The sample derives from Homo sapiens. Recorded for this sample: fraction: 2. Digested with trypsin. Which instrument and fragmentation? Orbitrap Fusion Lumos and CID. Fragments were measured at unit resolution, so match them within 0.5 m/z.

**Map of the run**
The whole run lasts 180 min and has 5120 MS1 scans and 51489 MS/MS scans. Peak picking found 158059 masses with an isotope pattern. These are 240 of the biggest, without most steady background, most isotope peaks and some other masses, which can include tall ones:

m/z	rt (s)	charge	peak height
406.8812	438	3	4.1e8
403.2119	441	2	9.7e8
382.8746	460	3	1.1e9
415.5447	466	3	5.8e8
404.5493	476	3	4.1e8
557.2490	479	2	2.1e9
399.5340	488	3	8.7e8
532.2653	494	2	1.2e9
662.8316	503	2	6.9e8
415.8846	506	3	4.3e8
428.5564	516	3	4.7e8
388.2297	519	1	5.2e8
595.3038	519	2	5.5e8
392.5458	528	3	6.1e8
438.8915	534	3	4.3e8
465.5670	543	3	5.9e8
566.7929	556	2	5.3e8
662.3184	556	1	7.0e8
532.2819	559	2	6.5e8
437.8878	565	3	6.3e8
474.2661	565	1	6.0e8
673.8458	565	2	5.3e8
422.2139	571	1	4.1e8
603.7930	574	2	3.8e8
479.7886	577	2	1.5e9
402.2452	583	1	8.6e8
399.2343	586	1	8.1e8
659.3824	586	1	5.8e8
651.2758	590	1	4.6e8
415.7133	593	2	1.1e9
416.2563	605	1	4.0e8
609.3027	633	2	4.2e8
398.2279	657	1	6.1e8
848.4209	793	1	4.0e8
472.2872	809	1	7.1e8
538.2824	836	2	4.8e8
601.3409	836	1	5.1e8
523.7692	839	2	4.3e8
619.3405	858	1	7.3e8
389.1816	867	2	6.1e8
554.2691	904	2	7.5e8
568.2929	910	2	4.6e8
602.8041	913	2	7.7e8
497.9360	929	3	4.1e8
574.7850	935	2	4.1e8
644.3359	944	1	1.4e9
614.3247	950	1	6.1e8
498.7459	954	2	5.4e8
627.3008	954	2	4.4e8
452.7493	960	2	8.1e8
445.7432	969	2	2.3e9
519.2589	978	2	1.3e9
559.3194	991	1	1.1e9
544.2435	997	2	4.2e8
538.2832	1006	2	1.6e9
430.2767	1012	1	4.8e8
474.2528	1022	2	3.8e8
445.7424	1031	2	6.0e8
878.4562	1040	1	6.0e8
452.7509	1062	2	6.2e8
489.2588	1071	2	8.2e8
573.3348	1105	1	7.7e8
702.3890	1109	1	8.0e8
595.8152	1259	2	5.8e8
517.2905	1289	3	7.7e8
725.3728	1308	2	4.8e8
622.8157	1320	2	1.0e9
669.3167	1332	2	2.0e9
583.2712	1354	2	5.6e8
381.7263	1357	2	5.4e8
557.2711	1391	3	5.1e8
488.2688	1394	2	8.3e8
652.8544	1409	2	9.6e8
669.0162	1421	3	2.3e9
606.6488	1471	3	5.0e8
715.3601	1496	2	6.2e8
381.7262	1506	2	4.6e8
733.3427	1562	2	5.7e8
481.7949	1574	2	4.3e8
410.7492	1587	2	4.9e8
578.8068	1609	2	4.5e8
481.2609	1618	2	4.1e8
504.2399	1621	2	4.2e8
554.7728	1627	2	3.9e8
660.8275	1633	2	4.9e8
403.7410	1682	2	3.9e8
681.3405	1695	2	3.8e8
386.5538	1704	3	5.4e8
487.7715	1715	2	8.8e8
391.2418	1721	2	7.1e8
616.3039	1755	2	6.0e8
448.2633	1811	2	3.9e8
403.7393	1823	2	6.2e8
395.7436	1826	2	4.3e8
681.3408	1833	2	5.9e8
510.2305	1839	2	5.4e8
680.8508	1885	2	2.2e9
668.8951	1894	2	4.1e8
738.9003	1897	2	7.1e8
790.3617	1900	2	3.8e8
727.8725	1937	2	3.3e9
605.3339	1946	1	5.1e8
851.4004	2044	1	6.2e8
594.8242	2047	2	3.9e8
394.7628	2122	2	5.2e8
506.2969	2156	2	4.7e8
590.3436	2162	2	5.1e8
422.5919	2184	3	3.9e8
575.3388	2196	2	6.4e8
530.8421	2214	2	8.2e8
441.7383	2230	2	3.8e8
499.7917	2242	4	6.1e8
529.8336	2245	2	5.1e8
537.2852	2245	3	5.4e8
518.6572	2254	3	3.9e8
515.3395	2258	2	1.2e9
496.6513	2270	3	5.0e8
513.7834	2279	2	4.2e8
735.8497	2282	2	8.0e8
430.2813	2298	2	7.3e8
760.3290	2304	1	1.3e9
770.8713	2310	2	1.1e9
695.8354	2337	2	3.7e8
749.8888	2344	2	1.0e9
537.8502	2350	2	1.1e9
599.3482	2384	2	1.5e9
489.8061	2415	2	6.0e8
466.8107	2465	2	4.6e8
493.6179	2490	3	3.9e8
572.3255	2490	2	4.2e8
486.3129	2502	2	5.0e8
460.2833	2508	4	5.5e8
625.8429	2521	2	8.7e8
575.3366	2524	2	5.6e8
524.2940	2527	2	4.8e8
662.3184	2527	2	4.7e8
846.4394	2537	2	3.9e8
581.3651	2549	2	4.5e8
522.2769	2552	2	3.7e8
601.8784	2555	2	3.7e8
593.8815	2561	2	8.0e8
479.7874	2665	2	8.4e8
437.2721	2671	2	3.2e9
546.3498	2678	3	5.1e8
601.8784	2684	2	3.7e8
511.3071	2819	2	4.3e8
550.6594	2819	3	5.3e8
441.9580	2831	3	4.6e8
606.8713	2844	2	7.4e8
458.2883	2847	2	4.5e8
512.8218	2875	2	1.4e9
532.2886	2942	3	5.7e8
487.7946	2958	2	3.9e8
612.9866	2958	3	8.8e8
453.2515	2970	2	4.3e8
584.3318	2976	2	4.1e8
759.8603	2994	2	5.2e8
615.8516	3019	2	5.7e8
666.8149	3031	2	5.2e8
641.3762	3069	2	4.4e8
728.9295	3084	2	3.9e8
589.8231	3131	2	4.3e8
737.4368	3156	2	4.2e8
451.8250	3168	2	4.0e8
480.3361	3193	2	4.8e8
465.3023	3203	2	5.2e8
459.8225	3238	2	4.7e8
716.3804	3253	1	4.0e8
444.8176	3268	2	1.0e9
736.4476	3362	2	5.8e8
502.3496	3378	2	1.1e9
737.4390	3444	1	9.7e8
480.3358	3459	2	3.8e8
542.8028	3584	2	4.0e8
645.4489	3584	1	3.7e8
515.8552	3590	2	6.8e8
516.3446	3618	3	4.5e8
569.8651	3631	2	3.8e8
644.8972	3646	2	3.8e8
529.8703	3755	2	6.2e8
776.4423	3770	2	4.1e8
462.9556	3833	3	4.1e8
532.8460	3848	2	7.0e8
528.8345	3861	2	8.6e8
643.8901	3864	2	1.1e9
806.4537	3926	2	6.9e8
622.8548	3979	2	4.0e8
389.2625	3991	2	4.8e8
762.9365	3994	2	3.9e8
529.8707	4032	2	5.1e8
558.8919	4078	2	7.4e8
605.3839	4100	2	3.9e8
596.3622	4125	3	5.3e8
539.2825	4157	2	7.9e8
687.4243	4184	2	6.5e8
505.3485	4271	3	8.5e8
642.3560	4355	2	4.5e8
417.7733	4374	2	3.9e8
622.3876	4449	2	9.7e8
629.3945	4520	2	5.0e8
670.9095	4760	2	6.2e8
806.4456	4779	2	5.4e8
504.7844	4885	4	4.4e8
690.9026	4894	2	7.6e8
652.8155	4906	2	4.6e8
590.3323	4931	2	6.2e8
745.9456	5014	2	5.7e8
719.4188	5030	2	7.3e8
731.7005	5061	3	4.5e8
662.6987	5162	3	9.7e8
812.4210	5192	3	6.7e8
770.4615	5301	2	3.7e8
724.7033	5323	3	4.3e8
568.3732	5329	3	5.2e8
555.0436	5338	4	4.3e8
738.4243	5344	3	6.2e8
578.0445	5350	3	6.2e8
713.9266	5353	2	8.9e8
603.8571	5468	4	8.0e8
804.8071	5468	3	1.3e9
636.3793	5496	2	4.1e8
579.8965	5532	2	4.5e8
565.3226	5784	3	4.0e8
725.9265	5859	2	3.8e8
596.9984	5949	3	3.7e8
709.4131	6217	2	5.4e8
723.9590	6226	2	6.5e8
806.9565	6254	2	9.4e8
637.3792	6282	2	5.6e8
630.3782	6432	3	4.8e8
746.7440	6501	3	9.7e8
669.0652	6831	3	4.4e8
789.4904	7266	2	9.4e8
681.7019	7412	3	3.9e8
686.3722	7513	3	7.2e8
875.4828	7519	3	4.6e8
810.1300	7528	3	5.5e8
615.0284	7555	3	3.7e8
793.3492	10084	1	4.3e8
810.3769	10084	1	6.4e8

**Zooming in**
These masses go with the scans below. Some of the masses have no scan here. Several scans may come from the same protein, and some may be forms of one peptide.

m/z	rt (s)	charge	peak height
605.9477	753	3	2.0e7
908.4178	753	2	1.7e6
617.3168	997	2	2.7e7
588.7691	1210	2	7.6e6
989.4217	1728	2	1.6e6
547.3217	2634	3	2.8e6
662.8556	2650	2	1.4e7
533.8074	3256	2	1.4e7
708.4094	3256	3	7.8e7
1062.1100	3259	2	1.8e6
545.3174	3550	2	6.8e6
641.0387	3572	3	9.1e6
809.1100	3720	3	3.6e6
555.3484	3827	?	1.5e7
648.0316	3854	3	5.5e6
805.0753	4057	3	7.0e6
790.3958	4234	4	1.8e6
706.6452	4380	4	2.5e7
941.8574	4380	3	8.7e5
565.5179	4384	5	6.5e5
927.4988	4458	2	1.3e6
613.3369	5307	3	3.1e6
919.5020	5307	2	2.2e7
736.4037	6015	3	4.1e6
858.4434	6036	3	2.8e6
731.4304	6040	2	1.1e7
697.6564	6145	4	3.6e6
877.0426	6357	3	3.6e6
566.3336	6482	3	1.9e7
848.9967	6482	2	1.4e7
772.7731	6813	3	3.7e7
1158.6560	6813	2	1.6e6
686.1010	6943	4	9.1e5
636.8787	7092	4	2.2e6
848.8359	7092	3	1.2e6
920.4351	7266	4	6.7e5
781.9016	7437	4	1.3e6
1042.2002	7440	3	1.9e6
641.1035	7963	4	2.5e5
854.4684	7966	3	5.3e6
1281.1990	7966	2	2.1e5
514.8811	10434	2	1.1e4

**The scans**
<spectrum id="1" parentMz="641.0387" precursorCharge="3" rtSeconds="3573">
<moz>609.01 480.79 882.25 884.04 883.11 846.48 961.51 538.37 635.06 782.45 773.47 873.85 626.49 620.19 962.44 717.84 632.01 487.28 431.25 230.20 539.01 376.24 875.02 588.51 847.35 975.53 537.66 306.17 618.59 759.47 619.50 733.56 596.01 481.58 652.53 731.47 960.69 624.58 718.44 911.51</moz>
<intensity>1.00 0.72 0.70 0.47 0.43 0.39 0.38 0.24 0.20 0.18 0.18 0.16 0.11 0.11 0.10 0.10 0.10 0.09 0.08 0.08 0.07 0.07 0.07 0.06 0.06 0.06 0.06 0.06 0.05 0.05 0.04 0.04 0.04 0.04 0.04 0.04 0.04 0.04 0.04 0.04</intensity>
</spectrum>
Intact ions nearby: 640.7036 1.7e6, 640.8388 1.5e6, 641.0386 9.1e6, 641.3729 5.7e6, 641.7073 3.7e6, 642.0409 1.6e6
Candidate: (+229.16)-QEMLDDVQK(+229.16)K(+229.16)
Reliability: near certain, 99%
Protein: Thyroid receptor-interacting protein 11 (TRIP11, Q15643)
Marked peaks: 480.79 y4²⁺ or b6²⁺, 846.48 b5, 961.51 b6, 538.37 y5²⁺, 635.06 prec-H2O³⁺, 782.45 y9²⁺, 773.47 b9²⁺ or y9-H2O²⁺, 962.44 b6 isotope, 717.84 y8²⁺, 487.28 b2, 431.25 y3²⁺, 376.24 y1, 847.35 b5 isotope, 733.56 y2, 596.01 y6²⁺, 652.53 y7²⁺, 731.47 b4, 960.69 y4

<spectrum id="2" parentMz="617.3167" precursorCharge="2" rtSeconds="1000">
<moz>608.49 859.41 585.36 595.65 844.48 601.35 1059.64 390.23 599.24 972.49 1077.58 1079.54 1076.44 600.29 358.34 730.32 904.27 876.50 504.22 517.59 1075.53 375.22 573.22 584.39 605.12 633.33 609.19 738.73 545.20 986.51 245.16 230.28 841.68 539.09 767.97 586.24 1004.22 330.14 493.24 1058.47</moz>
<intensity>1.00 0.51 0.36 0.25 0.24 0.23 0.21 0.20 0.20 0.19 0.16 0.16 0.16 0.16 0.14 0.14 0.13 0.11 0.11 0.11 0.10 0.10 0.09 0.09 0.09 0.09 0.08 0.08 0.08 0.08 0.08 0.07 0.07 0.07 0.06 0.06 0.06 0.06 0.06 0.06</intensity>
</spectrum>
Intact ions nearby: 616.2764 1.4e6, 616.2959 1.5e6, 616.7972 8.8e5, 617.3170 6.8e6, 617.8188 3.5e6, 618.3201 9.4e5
Candidate: (+229.16)-QNEEELSR
Reliability: near certain, 99%
Protein: Thyroid receptor-interacting protein 11 (TRIP11, Q15643)
Marked peaks: 608.49 prec-H2O²⁺, 859.41 b5, 601.35 b3, 1059.64 b7, 972.49 b6, 358.34 b1, 730.32 b4, 876.50 y7, 504.22 y4, 375.22 y3, 573.22 a3, 584.39 b3-NH3, 633.33 y5, 245.16 y2-NH3, 330.14 a1

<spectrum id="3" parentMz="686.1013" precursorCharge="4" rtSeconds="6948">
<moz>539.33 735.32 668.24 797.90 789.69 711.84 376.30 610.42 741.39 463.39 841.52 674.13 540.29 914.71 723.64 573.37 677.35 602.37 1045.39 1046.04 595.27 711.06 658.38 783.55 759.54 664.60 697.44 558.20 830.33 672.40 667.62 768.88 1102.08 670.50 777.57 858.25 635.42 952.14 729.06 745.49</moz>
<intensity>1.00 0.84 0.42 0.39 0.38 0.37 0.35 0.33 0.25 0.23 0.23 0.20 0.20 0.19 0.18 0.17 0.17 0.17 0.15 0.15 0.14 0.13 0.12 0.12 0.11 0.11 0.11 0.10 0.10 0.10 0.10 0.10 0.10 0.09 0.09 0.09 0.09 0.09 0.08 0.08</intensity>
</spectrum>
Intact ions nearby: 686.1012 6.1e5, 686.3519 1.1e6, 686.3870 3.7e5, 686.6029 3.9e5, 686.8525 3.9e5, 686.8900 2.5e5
Candidate: (+229.16)-TWELANNMQEAQSIDEIYK(+229.16)
Reliability: toss-up, 60%
Protein: COP9 signalosome complex subunit 5 (COPS5, Q92905), if the peptide is right
Marked peaks: 539.33 y2, 376.30 y1, 741.39 b4-H2O, 540.29 y2 isotope, 914.71 b14-H2O²⁺, 1045.39 b16²⁺, 759.54 b11²⁺ or b4, 830.33 b5, 1102.08 b17²⁺, 635.42 y3-NH3

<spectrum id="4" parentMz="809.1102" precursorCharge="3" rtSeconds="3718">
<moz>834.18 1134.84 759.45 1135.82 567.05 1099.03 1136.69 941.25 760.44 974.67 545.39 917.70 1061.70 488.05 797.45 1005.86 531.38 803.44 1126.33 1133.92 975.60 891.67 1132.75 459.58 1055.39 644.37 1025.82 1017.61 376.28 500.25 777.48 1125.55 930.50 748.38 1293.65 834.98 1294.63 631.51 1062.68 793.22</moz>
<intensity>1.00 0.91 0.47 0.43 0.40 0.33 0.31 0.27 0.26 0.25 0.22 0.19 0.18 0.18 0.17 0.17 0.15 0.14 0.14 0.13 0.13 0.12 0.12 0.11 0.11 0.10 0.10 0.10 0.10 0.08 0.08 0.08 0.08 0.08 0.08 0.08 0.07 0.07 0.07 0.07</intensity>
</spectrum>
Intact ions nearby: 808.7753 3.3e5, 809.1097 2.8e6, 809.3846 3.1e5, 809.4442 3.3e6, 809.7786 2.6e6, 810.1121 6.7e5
Candidate: (+229.16)-SVEVDGNSFEASGPSK(+229.16)K(+229.16)
Reliability: near certain, 99%
Protein: Interleukin enhancer-binding factor 3 (ILF3, Q12906)
Marked peaks: 834.18 y12²⁺, 759.45 b5, 567.05 y7²⁺, 941.25 y14²⁺, 760.44 b5 isotope, 974.67 y5, 545.39 b3, 917.70 y4, 1061.70 y6, 488.05 y5²⁺, 1005.86 y15²⁺, 531.38 y6²⁺ or y11-H2O³⁺, 975.60 y5 isotope, 891.67 y13²⁺, 1132.75 y7, 459.58 y4²⁺, 1055.39 y16²⁺, 644.37 b4, 1025.82 b16²⁺, 1017.61 b8, 376.28 y1, 500.25 b8-H2O²⁺, 930.50 b7, 748.38 y10²⁺, 1293.65 b10, 1294.63 b10 isotope, 631.51 y8²⁺, 1062.68 y6 isotope

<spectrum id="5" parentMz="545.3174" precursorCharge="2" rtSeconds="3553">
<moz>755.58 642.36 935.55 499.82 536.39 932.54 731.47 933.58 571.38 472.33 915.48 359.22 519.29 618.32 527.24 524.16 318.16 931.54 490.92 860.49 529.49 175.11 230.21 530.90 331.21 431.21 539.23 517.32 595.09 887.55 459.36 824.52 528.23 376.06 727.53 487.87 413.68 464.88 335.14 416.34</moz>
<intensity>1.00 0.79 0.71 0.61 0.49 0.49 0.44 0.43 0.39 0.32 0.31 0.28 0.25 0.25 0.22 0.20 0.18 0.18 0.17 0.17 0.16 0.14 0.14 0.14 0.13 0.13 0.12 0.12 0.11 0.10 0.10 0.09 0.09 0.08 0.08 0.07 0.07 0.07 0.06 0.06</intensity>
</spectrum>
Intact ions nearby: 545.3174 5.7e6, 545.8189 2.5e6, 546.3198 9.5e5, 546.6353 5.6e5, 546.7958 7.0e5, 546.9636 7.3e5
Candidate: (+229.16)-ELVALC(+57.02)R
Reliability: near certain, 99%
Protein: Epiplakin (EPPK1, P58107)
Marked peaks: 755.58 b5, 642.36 b4, 536.39 prec-H2O²⁺, 731.47 y6, 571.38 b3, 472.33 b2, 915.48 b6, 359.22 b1, 519.29 y4, 618.32 y5, 318.16 y2-NH3, 175.11 y1, 331.21 a1, 431.21 y3-NH3, 887.55 a6, 727.53 a5, 335.14 y2

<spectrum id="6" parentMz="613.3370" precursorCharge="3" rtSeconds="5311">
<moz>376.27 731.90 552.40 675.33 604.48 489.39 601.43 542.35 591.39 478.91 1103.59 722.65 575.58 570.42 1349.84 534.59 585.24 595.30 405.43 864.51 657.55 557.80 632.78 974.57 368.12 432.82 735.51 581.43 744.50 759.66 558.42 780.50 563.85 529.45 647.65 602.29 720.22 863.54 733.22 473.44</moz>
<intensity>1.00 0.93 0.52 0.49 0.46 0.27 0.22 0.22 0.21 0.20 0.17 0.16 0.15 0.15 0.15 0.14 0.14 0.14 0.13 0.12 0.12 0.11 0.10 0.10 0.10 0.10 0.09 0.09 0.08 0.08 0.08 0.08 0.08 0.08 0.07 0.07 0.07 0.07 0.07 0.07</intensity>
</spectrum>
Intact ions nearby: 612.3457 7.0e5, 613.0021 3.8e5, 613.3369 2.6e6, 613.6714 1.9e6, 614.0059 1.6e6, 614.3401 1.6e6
Candidate: (+229.16)-LGGISSTEEMDLK(+229.16)
Reliability: near certain, 99%
Protein: E3 ubiquitin-protein ligase BRE1B (RNF40, O75150)
Marked peaks: 376.27 y1, 731.90 b12²⁺, 552.40 b9²⁺ or b4-H2O, 675.33 b11²⁺, 604.48 y3, 489.39 y2, 591.39 y8²⁺, 478.91 b8-H2O²⁺, 1103.59 b9, 570.42 b4, 864.51 y5, 657.55 b5, 974.57 b8, 432.82 y5²⁺, 735.51 y4, 744.50 b6, 720.22 y11²⁺

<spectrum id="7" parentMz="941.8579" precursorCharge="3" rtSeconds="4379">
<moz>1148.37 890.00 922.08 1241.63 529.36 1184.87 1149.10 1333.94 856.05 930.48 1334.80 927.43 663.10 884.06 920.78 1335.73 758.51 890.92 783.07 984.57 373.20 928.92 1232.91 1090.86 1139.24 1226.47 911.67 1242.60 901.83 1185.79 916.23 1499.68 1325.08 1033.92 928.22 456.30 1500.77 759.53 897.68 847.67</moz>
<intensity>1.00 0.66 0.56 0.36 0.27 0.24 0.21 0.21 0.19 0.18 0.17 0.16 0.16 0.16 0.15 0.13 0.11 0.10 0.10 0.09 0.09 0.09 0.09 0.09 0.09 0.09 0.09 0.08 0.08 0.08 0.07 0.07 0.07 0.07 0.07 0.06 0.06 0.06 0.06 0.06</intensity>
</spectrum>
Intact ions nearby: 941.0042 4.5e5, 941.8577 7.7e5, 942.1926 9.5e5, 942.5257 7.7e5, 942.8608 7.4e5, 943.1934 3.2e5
Candidate: (+229.16)-ILGSASPEEEQEK(+229.16)PILDRPTR
Reliability: near certain, 99%
Protein: SUZ RNA-binding domain-containing (SZRD1, Q7Z422)
Marked peaks: 1148.37 b17²⁺, 1241.63 y20²⁺, 529.36 y4, 1184.87 y19²⁺, 856.05 y12²⁺, 663.10 y9²⁺, 884.06 b20³⁺, 920.78 y13²⁺, 758.51 b6, 984.57 b8, 373.20 y3, 928.92 b13²⁺, 1090.86 b16²⁺, 1139.24 b17-H2O²⁺, 1226.47 b18²⁺, 911.67 y13-H2O²⁺, 1499.68 b12, 456.30 b2, 1500.77 b12 isotope, 759.53 b6 isotope

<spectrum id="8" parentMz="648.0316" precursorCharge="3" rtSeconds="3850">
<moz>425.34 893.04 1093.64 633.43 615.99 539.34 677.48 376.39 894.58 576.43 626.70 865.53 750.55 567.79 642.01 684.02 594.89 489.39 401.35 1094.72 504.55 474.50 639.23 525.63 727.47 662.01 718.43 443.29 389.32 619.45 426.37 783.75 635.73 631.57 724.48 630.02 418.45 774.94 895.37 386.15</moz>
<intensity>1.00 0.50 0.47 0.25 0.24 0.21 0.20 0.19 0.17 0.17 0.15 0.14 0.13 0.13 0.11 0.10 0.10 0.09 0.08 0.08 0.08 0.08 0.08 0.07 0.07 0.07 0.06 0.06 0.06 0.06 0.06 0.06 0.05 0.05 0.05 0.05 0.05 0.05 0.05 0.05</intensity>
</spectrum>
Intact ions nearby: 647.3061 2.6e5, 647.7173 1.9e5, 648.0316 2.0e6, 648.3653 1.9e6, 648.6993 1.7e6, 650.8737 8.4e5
Candidate: (+229.16)-GRPPPDVEGMTSLK(+229.16)
Reliability: near certain, 99%
Protein: Serine/arginine-rich splicing factor 2 (SRSF2, Q01130)
Marked peaks: 425.34 b6²⁺ or b2-H2O, 1093.64 y8, 633.43 b10²⁺, 539.34 b8²⁺, 677.48 y4, 376.39 y1, 576.43 y3, 865.53 y6, 750.55 y12²⁺, 567.79 b9²⁺, 642.01 prec-H2O³⁺, 684.02 b11²⁺, 489.39 y2, 1094.72 y8 isotope, 727.47 b12²⁺, 718.43 b12-H2O²⁺, 443.29 b2, 619.45 b4-H2O, 774.94 b13-H2O²⁺

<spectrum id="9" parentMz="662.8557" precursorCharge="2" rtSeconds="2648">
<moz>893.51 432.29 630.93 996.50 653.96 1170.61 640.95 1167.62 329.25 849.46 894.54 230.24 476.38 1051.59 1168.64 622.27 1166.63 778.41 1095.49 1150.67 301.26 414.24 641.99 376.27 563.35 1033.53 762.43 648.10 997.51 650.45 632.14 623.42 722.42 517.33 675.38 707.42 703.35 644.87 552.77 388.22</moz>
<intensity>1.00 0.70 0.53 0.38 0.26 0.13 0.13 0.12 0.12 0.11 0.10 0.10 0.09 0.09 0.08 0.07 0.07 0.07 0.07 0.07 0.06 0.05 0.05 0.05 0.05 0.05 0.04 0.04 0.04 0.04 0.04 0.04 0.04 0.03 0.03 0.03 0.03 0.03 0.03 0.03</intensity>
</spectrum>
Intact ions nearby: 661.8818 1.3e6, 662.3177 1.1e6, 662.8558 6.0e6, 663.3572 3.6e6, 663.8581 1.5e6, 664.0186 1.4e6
Candidate: (+229.16)-VFSSGADGTVR
Reliability: near certain, 99%
Protein: Ribosome biogenesis protein BOP1 (BOP1, Q14137)
Marked peaks: 893.51 b7, 432.29 y4, 996.50 y10, 653.96 prec-H2O²⁺, 329.25 b1, 849.46 y9, 894.54 b7 isotope, 476.38 b2, 1051.59 b9, 778.41 b6, 1150.67 b10, 301.26 a1, 414.24 y4-H2O, 563.35 b3, 1033.53 b9-H2O, 762.43 y8, 997.51 y10 isotope, 650.45 b4, 675.38 y7, 707.42 b5

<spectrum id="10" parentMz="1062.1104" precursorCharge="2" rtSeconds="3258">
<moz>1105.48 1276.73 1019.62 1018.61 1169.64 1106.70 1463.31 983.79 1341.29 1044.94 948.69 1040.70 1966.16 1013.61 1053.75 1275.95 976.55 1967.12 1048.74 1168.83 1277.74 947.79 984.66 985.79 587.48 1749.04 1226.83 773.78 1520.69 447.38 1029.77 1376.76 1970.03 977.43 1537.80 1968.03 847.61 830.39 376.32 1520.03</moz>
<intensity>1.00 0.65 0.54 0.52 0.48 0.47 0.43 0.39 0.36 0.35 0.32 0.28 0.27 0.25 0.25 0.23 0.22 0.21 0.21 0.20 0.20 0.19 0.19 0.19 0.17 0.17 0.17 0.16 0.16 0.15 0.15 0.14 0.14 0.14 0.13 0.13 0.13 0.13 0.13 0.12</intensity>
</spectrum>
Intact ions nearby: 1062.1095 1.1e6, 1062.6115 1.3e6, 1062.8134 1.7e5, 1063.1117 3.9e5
Candidate: (+229.16)-K(+229.16)QSTDEEVTSLAK(+229.16)
Reliability: near certain, 99%
Protein: Transcription elongation factor A protein 1 (TCEA1, P23193)
Marked peaks: 1105.48 y8, 1276.73 b7, 1018.61 b5, 976.55 y7, 1277.74 b7 isotope, 587.48 b1, 447.38 y2, 977.43 y7 isotope, 847.61 y6, 376.32 y1

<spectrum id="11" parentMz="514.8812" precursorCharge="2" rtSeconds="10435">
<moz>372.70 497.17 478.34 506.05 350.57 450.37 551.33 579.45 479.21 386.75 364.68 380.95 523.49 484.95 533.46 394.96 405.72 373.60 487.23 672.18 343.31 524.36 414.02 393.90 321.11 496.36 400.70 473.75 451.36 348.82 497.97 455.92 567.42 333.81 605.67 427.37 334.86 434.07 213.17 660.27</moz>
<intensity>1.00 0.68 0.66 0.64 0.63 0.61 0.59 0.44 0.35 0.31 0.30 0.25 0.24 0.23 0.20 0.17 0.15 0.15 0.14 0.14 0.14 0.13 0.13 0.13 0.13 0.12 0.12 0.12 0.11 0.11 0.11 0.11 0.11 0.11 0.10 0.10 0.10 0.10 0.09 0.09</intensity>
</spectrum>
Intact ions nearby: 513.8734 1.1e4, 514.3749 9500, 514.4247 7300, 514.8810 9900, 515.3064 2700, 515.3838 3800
Candidate: unknown

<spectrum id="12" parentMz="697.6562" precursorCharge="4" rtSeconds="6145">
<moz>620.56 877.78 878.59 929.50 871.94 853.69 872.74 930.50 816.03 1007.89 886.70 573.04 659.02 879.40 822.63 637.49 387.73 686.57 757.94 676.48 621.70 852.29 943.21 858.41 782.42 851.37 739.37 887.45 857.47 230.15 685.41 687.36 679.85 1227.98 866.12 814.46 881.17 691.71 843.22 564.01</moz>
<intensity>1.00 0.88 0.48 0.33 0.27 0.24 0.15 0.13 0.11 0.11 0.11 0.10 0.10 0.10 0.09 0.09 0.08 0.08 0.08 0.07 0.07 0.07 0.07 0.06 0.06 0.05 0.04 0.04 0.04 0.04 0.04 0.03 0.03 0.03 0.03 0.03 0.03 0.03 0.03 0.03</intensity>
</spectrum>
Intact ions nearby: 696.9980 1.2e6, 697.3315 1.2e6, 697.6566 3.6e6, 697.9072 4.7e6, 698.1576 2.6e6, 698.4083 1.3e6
Candidate: (+229.16)-LTEQLDVK(+229.16)EEQIEELK(+229.16)R
Reliability: near certain, 99%
Protein: Thyroid receptor-interacting protein 11 (TRIP11, Q15643)
Marked peaks: 620.56 y11³⁺, 877.78 b11-H2O²⁺, 929.50 b6, 930.50 b6 isotope, 816.03 y16³⁺, 1007.89 b13²⁺, 886.70 b11²⁺, 573.04 y7²⁺, 659.02 y12³⁺, 822.63 b10²⁺, 637.49 y8²⁺, 387.73 y4²⁺, 757.94 b9²⁺, 943.21 b12²⁺, 782.42 y15³⁺, 739.37 y14³⁺, 814.46 b5

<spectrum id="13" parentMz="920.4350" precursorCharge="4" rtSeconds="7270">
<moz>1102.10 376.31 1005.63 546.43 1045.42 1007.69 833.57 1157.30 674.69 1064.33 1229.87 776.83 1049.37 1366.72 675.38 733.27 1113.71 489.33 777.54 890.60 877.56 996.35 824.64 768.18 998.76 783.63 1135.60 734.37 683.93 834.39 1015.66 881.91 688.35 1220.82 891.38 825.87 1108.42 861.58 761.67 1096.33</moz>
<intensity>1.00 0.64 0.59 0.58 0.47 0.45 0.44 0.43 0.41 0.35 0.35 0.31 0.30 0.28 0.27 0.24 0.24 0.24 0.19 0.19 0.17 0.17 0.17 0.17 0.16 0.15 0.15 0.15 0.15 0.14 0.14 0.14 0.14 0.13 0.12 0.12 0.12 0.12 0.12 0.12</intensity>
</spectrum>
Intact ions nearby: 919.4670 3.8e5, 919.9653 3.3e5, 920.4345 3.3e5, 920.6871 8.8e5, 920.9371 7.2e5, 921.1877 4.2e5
Candidate: (+229.16)-WAYNNSDGGTAWISQESFDVDETDSGAGLK(+229.16)
Reliability: very likely, 90%
Protein: DNA fragmentation factor subunit alpha (DFFA, O00273)
Marked peaks: 376.31 y1, 1005.63 b16²⁺, 546.43 y3, 1007.69 y17²⁺, 833.57 b13²⁺, 1157.30 y19²⁺, 674.69 y5, 1064.33 y18²⁺, 1229.87 b20²⁺, 1049.37 b17²⁺, 1366.72 b11, 1113.71 b18-H2O²⁺, 489.33 y2, 998.76 y17-H2O²⁺, 683.93 b11²⁺, 1220.82 b20-H2O²⁺, 861.58 b5-NH3, 761.67 y6

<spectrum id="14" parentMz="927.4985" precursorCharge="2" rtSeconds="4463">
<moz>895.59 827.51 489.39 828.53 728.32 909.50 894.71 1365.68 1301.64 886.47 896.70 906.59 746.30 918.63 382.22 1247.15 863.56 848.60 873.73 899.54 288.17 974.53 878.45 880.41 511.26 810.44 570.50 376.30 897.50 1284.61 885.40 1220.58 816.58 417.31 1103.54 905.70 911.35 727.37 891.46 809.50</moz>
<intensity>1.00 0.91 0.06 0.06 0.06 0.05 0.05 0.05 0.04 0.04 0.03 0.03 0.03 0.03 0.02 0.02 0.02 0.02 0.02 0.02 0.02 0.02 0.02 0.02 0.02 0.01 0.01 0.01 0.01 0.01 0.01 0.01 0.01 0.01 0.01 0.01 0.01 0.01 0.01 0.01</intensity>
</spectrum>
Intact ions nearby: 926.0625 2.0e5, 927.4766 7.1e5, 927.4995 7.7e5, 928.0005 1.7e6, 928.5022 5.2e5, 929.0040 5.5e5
Candidate: (+229.16)-LGGISSTEEM(+15.99)DLK(+229.16)
Reliability: near certain, 99%
Protein: E3 ubiquitin-protein ligase BRE1B (RNF40, O75150)
Marked peaks: 827.51 b7-H2O, 489.39 y2, 828.53 b7-H2O isotope, 1365.68 b11, 918.63 prec-H2O²⁺, 382.22 b2-H2O, 863.56 y5-NH3, 376.30 y1

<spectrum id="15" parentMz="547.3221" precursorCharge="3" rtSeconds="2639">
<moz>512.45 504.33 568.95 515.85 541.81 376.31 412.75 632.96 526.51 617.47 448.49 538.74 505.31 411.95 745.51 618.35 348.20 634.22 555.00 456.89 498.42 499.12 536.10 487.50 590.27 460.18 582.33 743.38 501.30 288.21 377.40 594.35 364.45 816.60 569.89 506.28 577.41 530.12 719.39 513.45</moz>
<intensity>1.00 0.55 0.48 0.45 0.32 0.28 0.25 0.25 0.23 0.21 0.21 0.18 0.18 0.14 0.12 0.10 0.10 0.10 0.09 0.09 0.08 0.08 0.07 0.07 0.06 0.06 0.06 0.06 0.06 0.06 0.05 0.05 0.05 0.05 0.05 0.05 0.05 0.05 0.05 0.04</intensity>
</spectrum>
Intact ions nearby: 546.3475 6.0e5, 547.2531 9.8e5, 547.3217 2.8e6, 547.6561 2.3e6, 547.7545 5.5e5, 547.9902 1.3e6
Candidate: (+229.16)-NTHLEAQLQK(+229.16)
Reliability: near certain, 99%
Protein: Centrosome-associated protein CEP250 (CEP250, Q9BV73)
Marked peaks: 512.45 b7²⁺, 504.33 y2, 568.95 b8²⁺, 376.31 y1, 412.75 b5²⁺, 632.96 b9²⁺, 617.47 y3, 448.49 b6²⁺, 505.31 y2 isotope, 745.51 y4, 618.35 y3 isotope, 348.20 b4²⁺, 582.33 b3, 377.40 y1 isotope, 816.60 y5, 530.12 y7²⁺

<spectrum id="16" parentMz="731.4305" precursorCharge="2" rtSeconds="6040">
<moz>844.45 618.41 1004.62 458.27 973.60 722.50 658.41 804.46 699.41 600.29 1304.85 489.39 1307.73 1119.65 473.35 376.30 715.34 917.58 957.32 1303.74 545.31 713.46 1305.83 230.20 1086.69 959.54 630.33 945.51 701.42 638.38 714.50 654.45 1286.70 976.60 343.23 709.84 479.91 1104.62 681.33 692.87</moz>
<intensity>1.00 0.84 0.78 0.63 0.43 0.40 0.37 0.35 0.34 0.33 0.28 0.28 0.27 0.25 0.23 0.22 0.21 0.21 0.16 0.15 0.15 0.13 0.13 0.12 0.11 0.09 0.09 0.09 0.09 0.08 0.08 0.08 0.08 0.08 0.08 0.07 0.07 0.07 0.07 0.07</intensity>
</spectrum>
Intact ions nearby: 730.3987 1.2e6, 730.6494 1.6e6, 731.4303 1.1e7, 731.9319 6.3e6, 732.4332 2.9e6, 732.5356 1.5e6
Candidate: none found

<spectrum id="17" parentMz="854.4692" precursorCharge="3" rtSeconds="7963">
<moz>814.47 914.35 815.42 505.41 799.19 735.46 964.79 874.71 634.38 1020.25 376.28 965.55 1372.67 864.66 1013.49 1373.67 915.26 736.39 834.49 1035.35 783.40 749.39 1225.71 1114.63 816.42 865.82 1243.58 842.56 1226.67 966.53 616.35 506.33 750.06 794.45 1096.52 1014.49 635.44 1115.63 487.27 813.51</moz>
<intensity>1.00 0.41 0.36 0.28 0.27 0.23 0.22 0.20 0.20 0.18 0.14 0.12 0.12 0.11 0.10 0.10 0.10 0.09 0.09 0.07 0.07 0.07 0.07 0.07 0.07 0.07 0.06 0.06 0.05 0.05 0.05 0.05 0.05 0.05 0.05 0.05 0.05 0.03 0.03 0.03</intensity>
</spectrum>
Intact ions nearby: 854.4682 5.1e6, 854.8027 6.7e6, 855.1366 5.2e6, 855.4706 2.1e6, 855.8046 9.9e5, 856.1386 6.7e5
Candidate: (+229.16)-GEEVAVPPGLVGYVMVTEEK(+229.16)
Reliability: very likely, 90%
Protein: Ribonuclease H2 subunit C (RNASEH2C, Q8TDP1)
Marked peaks: 814.47 b6, 914.35 b16²⁺, 815.42 b6 isotope, 505.41 y2, 799.19 b14²⁺, 735.46 y4, 964.79 b17²⁺, 874.71 y14²⁺, 634.38 y3, 1020.25 b18-H2O²⁺, 376.28 y1, 965.55 y6, 864.66 b15²⁺, 736.39 y4 isotope, 834.49 y5, 966.53 y6 isotope, 506.33 y2 isotope, 635.44 y3 isotope, 487.27 y2-H2O

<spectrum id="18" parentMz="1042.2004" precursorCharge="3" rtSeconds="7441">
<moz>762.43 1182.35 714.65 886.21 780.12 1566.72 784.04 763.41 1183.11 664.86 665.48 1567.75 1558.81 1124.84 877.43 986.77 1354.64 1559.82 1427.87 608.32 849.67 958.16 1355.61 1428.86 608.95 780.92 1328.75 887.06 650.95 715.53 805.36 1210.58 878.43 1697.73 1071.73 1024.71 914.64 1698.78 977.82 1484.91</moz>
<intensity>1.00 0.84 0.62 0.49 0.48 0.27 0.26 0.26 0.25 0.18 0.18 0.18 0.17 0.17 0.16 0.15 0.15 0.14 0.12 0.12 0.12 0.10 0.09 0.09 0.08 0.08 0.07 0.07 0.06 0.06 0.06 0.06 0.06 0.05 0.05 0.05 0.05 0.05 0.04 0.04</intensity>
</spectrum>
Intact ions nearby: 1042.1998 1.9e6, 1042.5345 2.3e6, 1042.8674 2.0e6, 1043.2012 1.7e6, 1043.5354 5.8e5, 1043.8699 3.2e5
Candidate: (+229.16)-RVLEC(+57.02)LASGIVMPDGSGIYDPC(+57.02)EK(+229.16)
Reliability: near certain, 99%
Protein: Interleukin enhancer-binding factor 3 (ILF3, Q12906)
Marked peaks: 762.43 y4, 1182.35 b20²⁺, 714.65 b11²⁺, 886.21 b14²⁺, 780.12 b12²⁺, 1566.72 y12, 784.04 y12²⁺, 763.41 y4 isotope, 664.86 b10²⁺, 665.48 y3, 1567.75 y12 isotope, 1558.81 b12, 1124.84 b19²⁺, 877.43 y5, 986.77 b17²⁺, 1354.64 y10, 1559.82 b12 isotope, 1427.87 b11, 608.32 b9²⁺, 849.67 y13²⁺, 958.16 b16²⁺, 1355.61 y10 isotope, 1428.86 b11 isotope, 1328.75 b10, 1210.58 y8, 878.43 y5 isotope, 1697.73 y13, 1071.73 b7, 914.64 b15²⁺, 1698.78 y13 isotope

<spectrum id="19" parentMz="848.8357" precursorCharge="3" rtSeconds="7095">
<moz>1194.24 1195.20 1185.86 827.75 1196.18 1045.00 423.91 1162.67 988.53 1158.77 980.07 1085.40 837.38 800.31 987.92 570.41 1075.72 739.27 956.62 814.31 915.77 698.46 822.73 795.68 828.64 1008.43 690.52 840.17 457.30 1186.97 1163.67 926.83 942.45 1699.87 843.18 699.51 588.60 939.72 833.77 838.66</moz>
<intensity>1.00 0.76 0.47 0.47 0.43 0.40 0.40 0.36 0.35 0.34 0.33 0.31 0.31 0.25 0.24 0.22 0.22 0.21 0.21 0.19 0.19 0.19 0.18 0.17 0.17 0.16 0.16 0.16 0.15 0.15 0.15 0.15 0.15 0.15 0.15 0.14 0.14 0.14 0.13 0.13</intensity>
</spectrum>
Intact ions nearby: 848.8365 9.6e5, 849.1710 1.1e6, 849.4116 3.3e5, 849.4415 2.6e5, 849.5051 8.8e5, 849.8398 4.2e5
Candidate: (+229.16)-NLLQEQLNSLSNDIK(+229.16)K(+229.16)
Reliability: near certain, 99%
Protein: WD repeat-containing protein 11 (WDR11, Q9BZH6)
Marked peaks: 1045.00 y14²⁺, 423.91 y3²⁺, 1162.67 y6, 988.53 y13²⁺, 1085.40 b15²⁺, 570.41 b3, 1075.72 y5, 739.27 y9²⁺, 698.46 b4, 795.68 y10²⁺, 457.30 b2, 1163.67 y6 isotope, 843.18 prec-H2O³⁺

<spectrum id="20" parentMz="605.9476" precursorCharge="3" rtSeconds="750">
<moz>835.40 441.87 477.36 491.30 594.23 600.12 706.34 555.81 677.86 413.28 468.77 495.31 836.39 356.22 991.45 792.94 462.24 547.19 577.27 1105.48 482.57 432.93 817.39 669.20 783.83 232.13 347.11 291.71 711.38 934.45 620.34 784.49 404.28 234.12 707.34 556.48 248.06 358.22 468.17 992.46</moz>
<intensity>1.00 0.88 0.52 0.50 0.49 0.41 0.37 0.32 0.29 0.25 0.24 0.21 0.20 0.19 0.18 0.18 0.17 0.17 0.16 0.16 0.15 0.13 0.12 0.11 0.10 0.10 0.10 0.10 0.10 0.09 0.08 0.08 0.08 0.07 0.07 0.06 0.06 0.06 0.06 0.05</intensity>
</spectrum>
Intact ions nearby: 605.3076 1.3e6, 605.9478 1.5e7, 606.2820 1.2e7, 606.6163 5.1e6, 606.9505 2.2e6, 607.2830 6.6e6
Candidate: (+229.16)-AGHSENGVEEDTEGR
Reliability: near certain, 99%
Protein: Opioid growth factor receptor (OGFR, Q9NZT2)
Marked peaks: 835.40 y7, 441.87 b7²⁺, 477.36 b3-H2O, 491.30 b8²⁺, 600.12 prec-H2O³⁺, 706.34 y6, 555.81 b9²⁺, 677.86 b11²⁺, 413.28 b6²⁺, 495.31 b3, 836.39 y7 isotope, 356.22 b5²⁺, 991.45 y9, 792.94 b13²⁺, 462.24 y4, 577.27 y5, 1105.48 y10, 432.93 b7-H2O²⁺, 817.39 y7-H2O, 783.83 b13-H2O²⁺, 232.13 y2, 291.71 b4²⁺, 711.38 b5, 934.45 y8, 620.34 b10²⁺, 404.28 b6-H2O²⁺, 707.34 y6 isotope, 248.06 b3²⁺, 358.22 b2, 468.17 y8²⁺, 992.46 y9 isotope

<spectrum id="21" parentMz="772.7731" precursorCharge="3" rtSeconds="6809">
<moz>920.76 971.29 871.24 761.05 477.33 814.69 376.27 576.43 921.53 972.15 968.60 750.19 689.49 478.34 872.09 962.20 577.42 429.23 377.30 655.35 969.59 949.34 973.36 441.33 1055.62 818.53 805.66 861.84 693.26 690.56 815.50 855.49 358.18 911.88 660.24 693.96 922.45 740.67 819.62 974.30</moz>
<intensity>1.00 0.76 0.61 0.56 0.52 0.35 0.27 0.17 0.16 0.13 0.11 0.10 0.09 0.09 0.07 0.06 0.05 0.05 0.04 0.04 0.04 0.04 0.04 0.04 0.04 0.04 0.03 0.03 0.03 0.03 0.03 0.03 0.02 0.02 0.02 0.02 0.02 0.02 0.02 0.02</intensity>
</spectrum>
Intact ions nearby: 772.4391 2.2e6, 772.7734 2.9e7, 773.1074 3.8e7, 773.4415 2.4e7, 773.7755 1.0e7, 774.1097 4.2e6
Candidate: (+229.16)-QAPELSLSSQDLELVTK(+229.16)
Reliability: near certain, 99%
Protein: DNA fragmentation factor subunit alpha (DFFA, O00273)
Marked peaks: 920.76 b15²⁺, 971.29 b16²⁺, 871.24 b14²⁺, 477.33 y2, 814.69 b13²⁺, 376.27 y1, 576.43 y3, 968.60 b7, 750.19 b12²⁺, 689.49 y4, 478.34 y2 isotope, 962.20 b16-H2O²⁺, 577.42 y3 isotope, 429.23 b2, 377.30 y1 isotope, 655.35 b4, 969.59 b7 isotope, 1055.62 b8, 818.53 y5, 690.56 y4 isotope, 855.49 b6, 819.62 y5 isotope

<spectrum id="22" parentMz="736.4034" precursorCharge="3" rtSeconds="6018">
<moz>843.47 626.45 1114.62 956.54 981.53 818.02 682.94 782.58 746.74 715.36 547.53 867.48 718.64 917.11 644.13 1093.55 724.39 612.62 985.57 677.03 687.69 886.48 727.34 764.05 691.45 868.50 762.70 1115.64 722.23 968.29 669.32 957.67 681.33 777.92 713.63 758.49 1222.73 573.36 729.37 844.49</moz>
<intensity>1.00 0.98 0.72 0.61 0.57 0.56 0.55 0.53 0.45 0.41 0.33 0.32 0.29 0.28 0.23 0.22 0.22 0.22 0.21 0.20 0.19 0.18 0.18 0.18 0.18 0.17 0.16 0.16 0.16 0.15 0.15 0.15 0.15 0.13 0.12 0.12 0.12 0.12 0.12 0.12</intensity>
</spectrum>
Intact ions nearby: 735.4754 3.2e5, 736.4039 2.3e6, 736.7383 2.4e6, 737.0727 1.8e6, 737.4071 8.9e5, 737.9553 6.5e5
Candidate: (+229.16)-ENLTAQVEHLQAAVVEAR
Reliability: near certain, 99%
Protein: Centrosome-associated protein CEP250 (CEP250, Q9BV73)
Marked peaks: 843.47 y8, 626.45 b9²⁺, 1114.62 b8, 956.54 y9, 981.53 b16²⁺, 818.02 b13²⁺, 682.94 b10²⁺, 782.58 b12²⁺, 746.74 b11²⁺, 715.36 y7, 547.53 y10²⁺, 867.48 b14²⁺, 917.11 b15²⁺, 1093.55 y10, 985.57 b7, 886.48 b6, 1115.64 b8 isotope, 669.32 b4-H2O, 957.67 y9 isotope, 758.49 b5, 1222.73 y11, 573.36 y5, 844.49 y8 isotope

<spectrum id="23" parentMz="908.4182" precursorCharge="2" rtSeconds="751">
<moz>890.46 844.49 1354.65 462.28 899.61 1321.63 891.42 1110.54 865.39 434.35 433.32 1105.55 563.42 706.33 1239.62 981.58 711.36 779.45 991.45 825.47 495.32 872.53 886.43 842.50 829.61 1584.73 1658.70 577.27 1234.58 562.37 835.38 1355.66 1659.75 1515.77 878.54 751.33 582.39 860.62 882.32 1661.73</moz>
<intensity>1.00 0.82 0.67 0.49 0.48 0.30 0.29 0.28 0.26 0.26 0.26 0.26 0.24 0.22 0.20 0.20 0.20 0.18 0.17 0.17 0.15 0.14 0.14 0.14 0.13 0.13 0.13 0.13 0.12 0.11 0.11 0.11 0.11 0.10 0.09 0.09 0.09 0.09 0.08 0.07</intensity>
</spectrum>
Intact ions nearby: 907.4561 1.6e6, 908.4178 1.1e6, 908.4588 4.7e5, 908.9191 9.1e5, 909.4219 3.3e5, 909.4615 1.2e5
Same neutral mass as scan 20, in a different charge state and at about the same time. Shared peaks include scan 20's b3, b5, y4, y5, y6, y7, y9 and y10.
Candidate: (+229.16)-AGHSENGVEEDTEGR
Reliability: near certain, 99%
Protein: Opioid growth factor receptor (OGFR, Q9NZT2)
Marked peaks: 1354.65 b11, 462.28 y4, 899.61 prec-H2O²⁺, 1321.63 y12, 1110.54 b9, 865.39 b7-NH3, 1105.55 y10, 706.33 y6, 1239.62 b10, 981.58 b8, 711.36 b5, 991.45 y9, 825.47 b6, 495.32 b3, 1584.73 b13, 577.27 y5, 1234.58 y11, 835.38 y7, 1355.66 b11 isotope, 1515.77 y14, 582.39 b4, 882.32 b7

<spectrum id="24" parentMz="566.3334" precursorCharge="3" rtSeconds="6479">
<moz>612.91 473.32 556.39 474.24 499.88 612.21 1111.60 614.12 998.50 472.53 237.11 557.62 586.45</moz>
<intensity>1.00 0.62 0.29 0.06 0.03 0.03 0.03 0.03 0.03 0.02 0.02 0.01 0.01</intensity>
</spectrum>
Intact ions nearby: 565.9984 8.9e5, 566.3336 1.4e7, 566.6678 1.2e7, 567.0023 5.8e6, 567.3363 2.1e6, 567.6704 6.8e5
Candidate: (+229.16)-VNVDPEDLIPK(+229.16)
Reliability: very likely, 90%
Protein: Ribosome biogenesis protein BOP1 (BOP1, Q14137)
Marked peaks: 612.91 b9²⁺, 473.32 y2, 556.39 b8²⁺, 474.24 y2 isotope, 499.88 b7²⁺, 1111.60 b8, 998.50 b7, 472.53 y6²⁺, 586.45 y3

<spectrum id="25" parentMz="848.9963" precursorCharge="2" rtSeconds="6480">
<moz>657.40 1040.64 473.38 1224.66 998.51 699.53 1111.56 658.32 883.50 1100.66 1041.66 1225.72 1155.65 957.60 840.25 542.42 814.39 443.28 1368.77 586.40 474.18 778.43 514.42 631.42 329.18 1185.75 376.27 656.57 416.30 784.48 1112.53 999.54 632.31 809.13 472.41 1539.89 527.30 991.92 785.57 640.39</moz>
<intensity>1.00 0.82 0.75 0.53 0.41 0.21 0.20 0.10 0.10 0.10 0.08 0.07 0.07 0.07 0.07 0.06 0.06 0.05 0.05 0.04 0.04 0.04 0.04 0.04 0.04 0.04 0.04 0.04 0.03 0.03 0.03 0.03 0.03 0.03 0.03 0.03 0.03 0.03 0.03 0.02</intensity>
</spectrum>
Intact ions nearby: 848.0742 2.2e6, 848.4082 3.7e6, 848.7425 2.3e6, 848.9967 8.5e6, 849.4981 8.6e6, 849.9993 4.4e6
The same neutral mass as scan 24, at another charge and at about the same time. Recurring here: that scan's b7, b8, y2, y3 and y6²⁺.
Candidate: (+229.16)-VNVDPEDLIPK(+229.16)
Reliability: near certain, 99%
Protein: Ribosome biogenesis protein BOP1 (BOP1, Q14137)
Marked peaks: 657.40 b4, 1040.64 y7, 473.38 y2, 1224.66 b9, 998.51 b7, 699.53 y4, 1111.56 b8, 658.32 b4 isotope, 883.50 b6, 1041.66 y7 isotope, 1225.72 b9 isotope, 1155.65 y8, 542.42 b3, 814.39 y5, 443.28 b2, 1368.77 y10, 586.40 y3, 474.18 y2 isotope, 514.42 a3, 329.18 b1, 376.27 y1, 1112.53 b8 isotope, 999.54 b7 isotope, 472.41 y6²⁺, 640.39 b4-NH3

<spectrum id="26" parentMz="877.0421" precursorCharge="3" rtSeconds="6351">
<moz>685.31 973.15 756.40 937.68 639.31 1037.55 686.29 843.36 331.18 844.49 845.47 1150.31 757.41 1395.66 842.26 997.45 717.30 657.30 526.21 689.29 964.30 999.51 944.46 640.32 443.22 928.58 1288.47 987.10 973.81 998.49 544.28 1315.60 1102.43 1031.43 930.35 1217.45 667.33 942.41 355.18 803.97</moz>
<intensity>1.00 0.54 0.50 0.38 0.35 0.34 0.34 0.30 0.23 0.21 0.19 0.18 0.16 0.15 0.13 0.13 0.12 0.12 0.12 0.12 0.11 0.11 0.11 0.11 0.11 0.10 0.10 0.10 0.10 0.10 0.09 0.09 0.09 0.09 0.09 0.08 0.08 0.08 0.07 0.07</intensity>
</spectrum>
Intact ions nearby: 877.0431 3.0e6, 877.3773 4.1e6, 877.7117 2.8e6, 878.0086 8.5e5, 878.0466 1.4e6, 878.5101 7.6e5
Candidate: not identified

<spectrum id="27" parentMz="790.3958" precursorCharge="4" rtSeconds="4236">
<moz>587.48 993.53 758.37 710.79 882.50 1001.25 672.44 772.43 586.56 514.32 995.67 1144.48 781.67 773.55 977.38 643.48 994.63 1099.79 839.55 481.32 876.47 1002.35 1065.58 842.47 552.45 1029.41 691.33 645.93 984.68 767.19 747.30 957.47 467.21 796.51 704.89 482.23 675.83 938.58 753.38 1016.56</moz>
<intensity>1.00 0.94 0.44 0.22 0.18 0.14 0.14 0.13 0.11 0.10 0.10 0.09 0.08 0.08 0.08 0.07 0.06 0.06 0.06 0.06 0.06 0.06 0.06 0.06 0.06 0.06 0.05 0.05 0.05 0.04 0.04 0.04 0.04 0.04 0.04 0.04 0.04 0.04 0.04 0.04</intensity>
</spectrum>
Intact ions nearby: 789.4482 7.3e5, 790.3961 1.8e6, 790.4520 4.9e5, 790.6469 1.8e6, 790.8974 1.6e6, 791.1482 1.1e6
Candidate: (+229.16)-VSMGK(+229.16)PDPLRDSGTDDQEEEPLER
Reliability: very likely, 90%
Protein: Ribonuclease H2 subunit C (RNASEH2C, Q8TDP1)
Marked peaks: 587.48 b7²⁺, 993.53 y17²⁺, 710.79 b16³⁺, 882.50 b20³⁺, 672.44 b15³⁺, 772.43 y6, 514.32 y4, 995.67 b23³⁺, 1144.48 y9, 773.55 y6 isotope, 643.48 y5, 1099.79 y19²⁺, 481.32 b5²⁺, 1065.58 b16²⁺, 1029.41 y8

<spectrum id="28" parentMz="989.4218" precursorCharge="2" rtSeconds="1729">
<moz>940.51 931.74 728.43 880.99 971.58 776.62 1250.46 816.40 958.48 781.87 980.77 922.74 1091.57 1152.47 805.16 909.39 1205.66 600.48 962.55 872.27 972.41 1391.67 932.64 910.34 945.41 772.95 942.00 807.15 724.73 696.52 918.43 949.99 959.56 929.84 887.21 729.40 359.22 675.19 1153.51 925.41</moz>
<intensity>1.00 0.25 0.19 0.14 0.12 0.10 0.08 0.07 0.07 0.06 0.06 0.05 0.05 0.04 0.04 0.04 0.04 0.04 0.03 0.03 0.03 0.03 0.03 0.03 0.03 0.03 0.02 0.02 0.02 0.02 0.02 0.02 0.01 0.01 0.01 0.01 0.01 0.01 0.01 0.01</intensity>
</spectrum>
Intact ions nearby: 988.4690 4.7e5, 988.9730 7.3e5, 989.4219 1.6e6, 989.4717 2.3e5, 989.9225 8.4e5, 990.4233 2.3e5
Candidate: (+229.16)-EQLQPHENGEGNS(+79.97)ET
Reliability: near certain, 98%
Protein: Integrin alpha-V (ITGAV, P06756)
Marked peaks: 940.51 prec-H3PO4²⁺, 728.43 b4, 880.99 b14-H3PO4²⁺, 1250.46 y11, 816.40 b13-H3PO4²⁺, 781.87 b12²⁺, 1091.57 b7, 1152.47 y11-H3PO4, 1205.66 b8, 600.48 b3, 962.55 b6, 1391.67 b10, 945.41 b6-NH3, 918.43 y9-H3PO4, 729.40 b4 isotope, 359.22 b1, 675.19 y7-H3PO4, 1153.51 y11-H3PO4 isotope

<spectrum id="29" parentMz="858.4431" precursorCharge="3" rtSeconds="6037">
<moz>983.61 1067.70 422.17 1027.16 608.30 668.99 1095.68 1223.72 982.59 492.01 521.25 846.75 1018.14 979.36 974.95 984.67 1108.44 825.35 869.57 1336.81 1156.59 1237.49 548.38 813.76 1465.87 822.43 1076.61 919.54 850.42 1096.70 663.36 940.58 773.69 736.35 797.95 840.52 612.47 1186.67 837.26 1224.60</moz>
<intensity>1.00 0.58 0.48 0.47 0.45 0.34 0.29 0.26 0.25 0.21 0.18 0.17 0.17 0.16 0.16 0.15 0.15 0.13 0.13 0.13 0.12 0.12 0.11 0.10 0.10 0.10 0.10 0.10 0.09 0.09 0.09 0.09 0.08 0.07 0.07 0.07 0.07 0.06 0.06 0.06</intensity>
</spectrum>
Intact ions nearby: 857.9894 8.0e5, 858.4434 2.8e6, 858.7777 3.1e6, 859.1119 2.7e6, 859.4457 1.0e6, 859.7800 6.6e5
Candidate: (+229.16)-VGLNQQLLQLEEENQSVC(+57.02)SR
Reliability: near certain, 99%
Protein: Centrosome-associated protein CEP250 (CEP250, Q9BV73)
Marked peaks: 983.61 b15²⁺, 1067.70 b17-H2O²⁺ or a8, 422.17 y3, 1027.16 b16²⁺, 608.30 y5, 668.99 b10²⁺, 1095.68 b8, 1223.72 b9, 982.59 b7, 492.01 b7²⁺, 521.25 y4, 1018.14 b16-H2O²⁺, 979.36 y8, 1108.44 y9, 869.57 b6, 1336.81 b10, 1156.59 b18²⁺, 1237.49 y10, 548.38 b8²⁺, 1465.87 b11, 1076.61 b17²⁺, 919.54 b14²⁺, 850.42 y7, 1096.70 b8 isotope, 736.35 y6, 797.95 b12²⁺, 612.47 b9²⁺, 1224.60 b9 isotope

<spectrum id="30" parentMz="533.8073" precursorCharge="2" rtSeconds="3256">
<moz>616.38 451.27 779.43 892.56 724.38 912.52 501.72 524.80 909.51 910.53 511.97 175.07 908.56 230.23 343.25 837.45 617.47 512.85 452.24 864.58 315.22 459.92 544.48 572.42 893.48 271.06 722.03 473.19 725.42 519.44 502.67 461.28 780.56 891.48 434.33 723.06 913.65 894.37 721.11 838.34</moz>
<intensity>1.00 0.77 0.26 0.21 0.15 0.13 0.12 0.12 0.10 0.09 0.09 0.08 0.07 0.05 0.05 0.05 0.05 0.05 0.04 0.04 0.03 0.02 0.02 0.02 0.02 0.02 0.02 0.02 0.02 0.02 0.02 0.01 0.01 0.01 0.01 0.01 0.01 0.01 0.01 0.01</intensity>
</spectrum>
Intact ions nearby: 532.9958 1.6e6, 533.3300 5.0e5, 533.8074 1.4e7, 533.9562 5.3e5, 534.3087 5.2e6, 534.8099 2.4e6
Candidate: (+229.16)-LGTDYIR
Reliability: near certain, 98%
Protein: Gamma-tubulin complex component 4 (TUBGCP4, Q9UGJ1)
Marked peaks: 616.38 b4, 451.27 y3, 779.43 b5, 892.56 b6, 724.38 y6, 524.80 prec-H2O²⁺, 175.07 y1, 343.25 b1, 617.47 b4 isotope, 452.24 y3 isotope, 864.58 a6, 315.22 a1, 893.48 b6 isotope, 725.42 y6 isotope, 780.56 b5 isotope

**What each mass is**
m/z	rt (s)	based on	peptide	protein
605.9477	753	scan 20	(+229.16)-AGHSENGVEEDTEGR	OGFR
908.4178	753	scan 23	(+229.16)-AGHSENGVEEDTEGR	OGFR
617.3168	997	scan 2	(+229.16)-QNEEELSR	TRIP11
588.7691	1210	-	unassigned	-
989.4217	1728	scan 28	(+229.16)-EQLQPHENGEGNS(+79.97)ET	ITGAV
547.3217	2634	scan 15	(+229.16)-NTHLEAQLQK(+229.16)	CEP250
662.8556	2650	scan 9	(+229.16)-VFSSGADGTVR	BOP1
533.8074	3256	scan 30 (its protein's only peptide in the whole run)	(+229.16)-LGTDYIR	TUBGCP4 (rests on one peptide)
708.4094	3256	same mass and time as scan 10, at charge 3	(+229.16)-K(+229.16)QSTDEEVTSLAK(+229.16)	TCEA1
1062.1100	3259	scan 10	(+229.16)-K(+229.16)QSTDEEVTSLAK(+229.16)	TCEA1
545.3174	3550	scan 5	(+229.16)-ELVALC(+57.02)R	EPPK1
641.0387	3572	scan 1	(+229.16)-QEMLDDVQK(+229.16)K(+229.16)	TRIP11
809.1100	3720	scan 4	(+229.16)-SVEVDGNSFEASGPSK(+229.16)K(+229.16)	ILF3
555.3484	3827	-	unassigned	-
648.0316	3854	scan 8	(+229.16)-GRPPPDVEGMTSLK(+229.16)	SRSF2
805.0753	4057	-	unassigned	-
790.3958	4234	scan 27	(+229.16)-VSMGK(+229.16)PDPLRDSGTDDQEEEPLER	RNASEH2C
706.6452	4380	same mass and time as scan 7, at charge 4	(+229.16)-ILGSASPEEEQEK(+229.16)PILDRPTR	SZRD1
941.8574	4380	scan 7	(+229.16)-ILGSASPEEEQEK(+229.16)PILDRPTR	SZRD1
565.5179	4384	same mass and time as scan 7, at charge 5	(+229.16)-ILGSASPEEEQEK(+229.16)PILDRPTR	SZRD1
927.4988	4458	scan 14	(+229.16)-LGGISSTEEM(+15.99)DLK(+229.16)	RNF40
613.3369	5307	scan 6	(+229.16)-LGGISSTEEMDLK(+229.16)	RNF40
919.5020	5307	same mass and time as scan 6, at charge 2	(+229.16)-LGGISSTEEMDLK(+229.16)	RNF40
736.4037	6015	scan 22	(+229.16)-ENLTAQVEHLQAAVVEAR	CEP250
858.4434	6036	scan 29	(+229.16)-VGLNQQLLQLEEENQSVC(+57.02)SR	CEP250
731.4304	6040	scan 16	unassigned	-
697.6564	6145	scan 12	(+229.16)-LTEQLDVK(+229.16)EEQIEELK(+229.16)R	TRIP11
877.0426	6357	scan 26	unassigned	-
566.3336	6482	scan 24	(+229.16)-VNVDPEDLIPK(+229.16)	BOP1
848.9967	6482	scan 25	(+229.16)-VNVDPEDLIPK(+229.16)	BOP1
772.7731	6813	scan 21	(+229.16)-QAPELSLSSQDLELVTK(+229.16)	DFFA
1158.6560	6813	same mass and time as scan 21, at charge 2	(+229.16)-QAPELSLSSQDLELVTK(+229.16)	DFFA
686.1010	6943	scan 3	(+229.16)-TWELANNMQEAQSIDEIYK(+229.16) (uncertain)	COPS5, if the peptide is right
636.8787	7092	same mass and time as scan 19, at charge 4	(+229.16)-NLLQEQLNSLSNDIK(+229.16)K(+229.16)	WDR11
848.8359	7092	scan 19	(+229.16)-NLLQEQLNSLSNDIK(+229.16)K(+229.16)	WDR11
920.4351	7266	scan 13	(+229.16)-WAYNNSDGGTAWISQESFDVDETDSGAGLK(+229.16)	DFFA
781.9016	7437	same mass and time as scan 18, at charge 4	(+229.16)-RVLEC(+57.02)LASGIVMPDGSGIYDPC(+57.02)EK(+229.16)	ILF3
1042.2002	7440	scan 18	(+229.16)-RVLEC(+57.02)LASGIVMPDGSGIYDPC(+57.02)EK(+229.16)	ILF3
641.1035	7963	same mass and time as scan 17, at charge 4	(+229.16)-GEEVAVPPGLVGYVMVTEEK(+229.16)	RNASEH2C
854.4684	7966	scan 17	(+229.16)-GEEVAVPPGLVGYVMVTEEK(+229.16)	RNASEH2C
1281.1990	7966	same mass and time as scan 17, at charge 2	(+229.16)-GEEVAVPPGLVGYVMVTEEK(+229.16)	RNASEH2C
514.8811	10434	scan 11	unassigned	-

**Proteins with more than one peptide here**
- Scans 1, 2 and 12: 3 peptides of Thyroid receptor-interacting protein 11 (TRIP11, Q15643). These scans cover residues 615-622, 1736-1752 and 1758-1767 of its 1979 residues.
- Scans 4 and 18: 2 peptides of Interleukin enhancer-binding factor 3 (ILF3, Q12906). These scans cover residues 274-297 and 435-451 of its 894 residues.
- Scans 9, 24 and 25: 2 peptides of Ribosome biogenesis protein BOP1 (BOP1, Q14137). These scans cover residues 381-391 and 733-743 of its 746 residues.
- Scans 13 and 21: 2 peptides of DNA fragmentation factor subunit alpha (DFFA, O00273). These scans cover residues 94-123 and 249-265 of its 331 residues.
- Scans 15, 22 and 29: 3 peptides of Centrosome-associated protein CEP250 (CEP250, Q9BV73). These scans cover residues 613-632, 661-670 and 1351-1368 of its 2442 residues.
- Scans 17 and 27: 2 peptides of Ribonuclease H2 subunit C (RNASEH2C, Q8TDP1). These scans cover residues 70-89 and 91-114 of its 164 residues.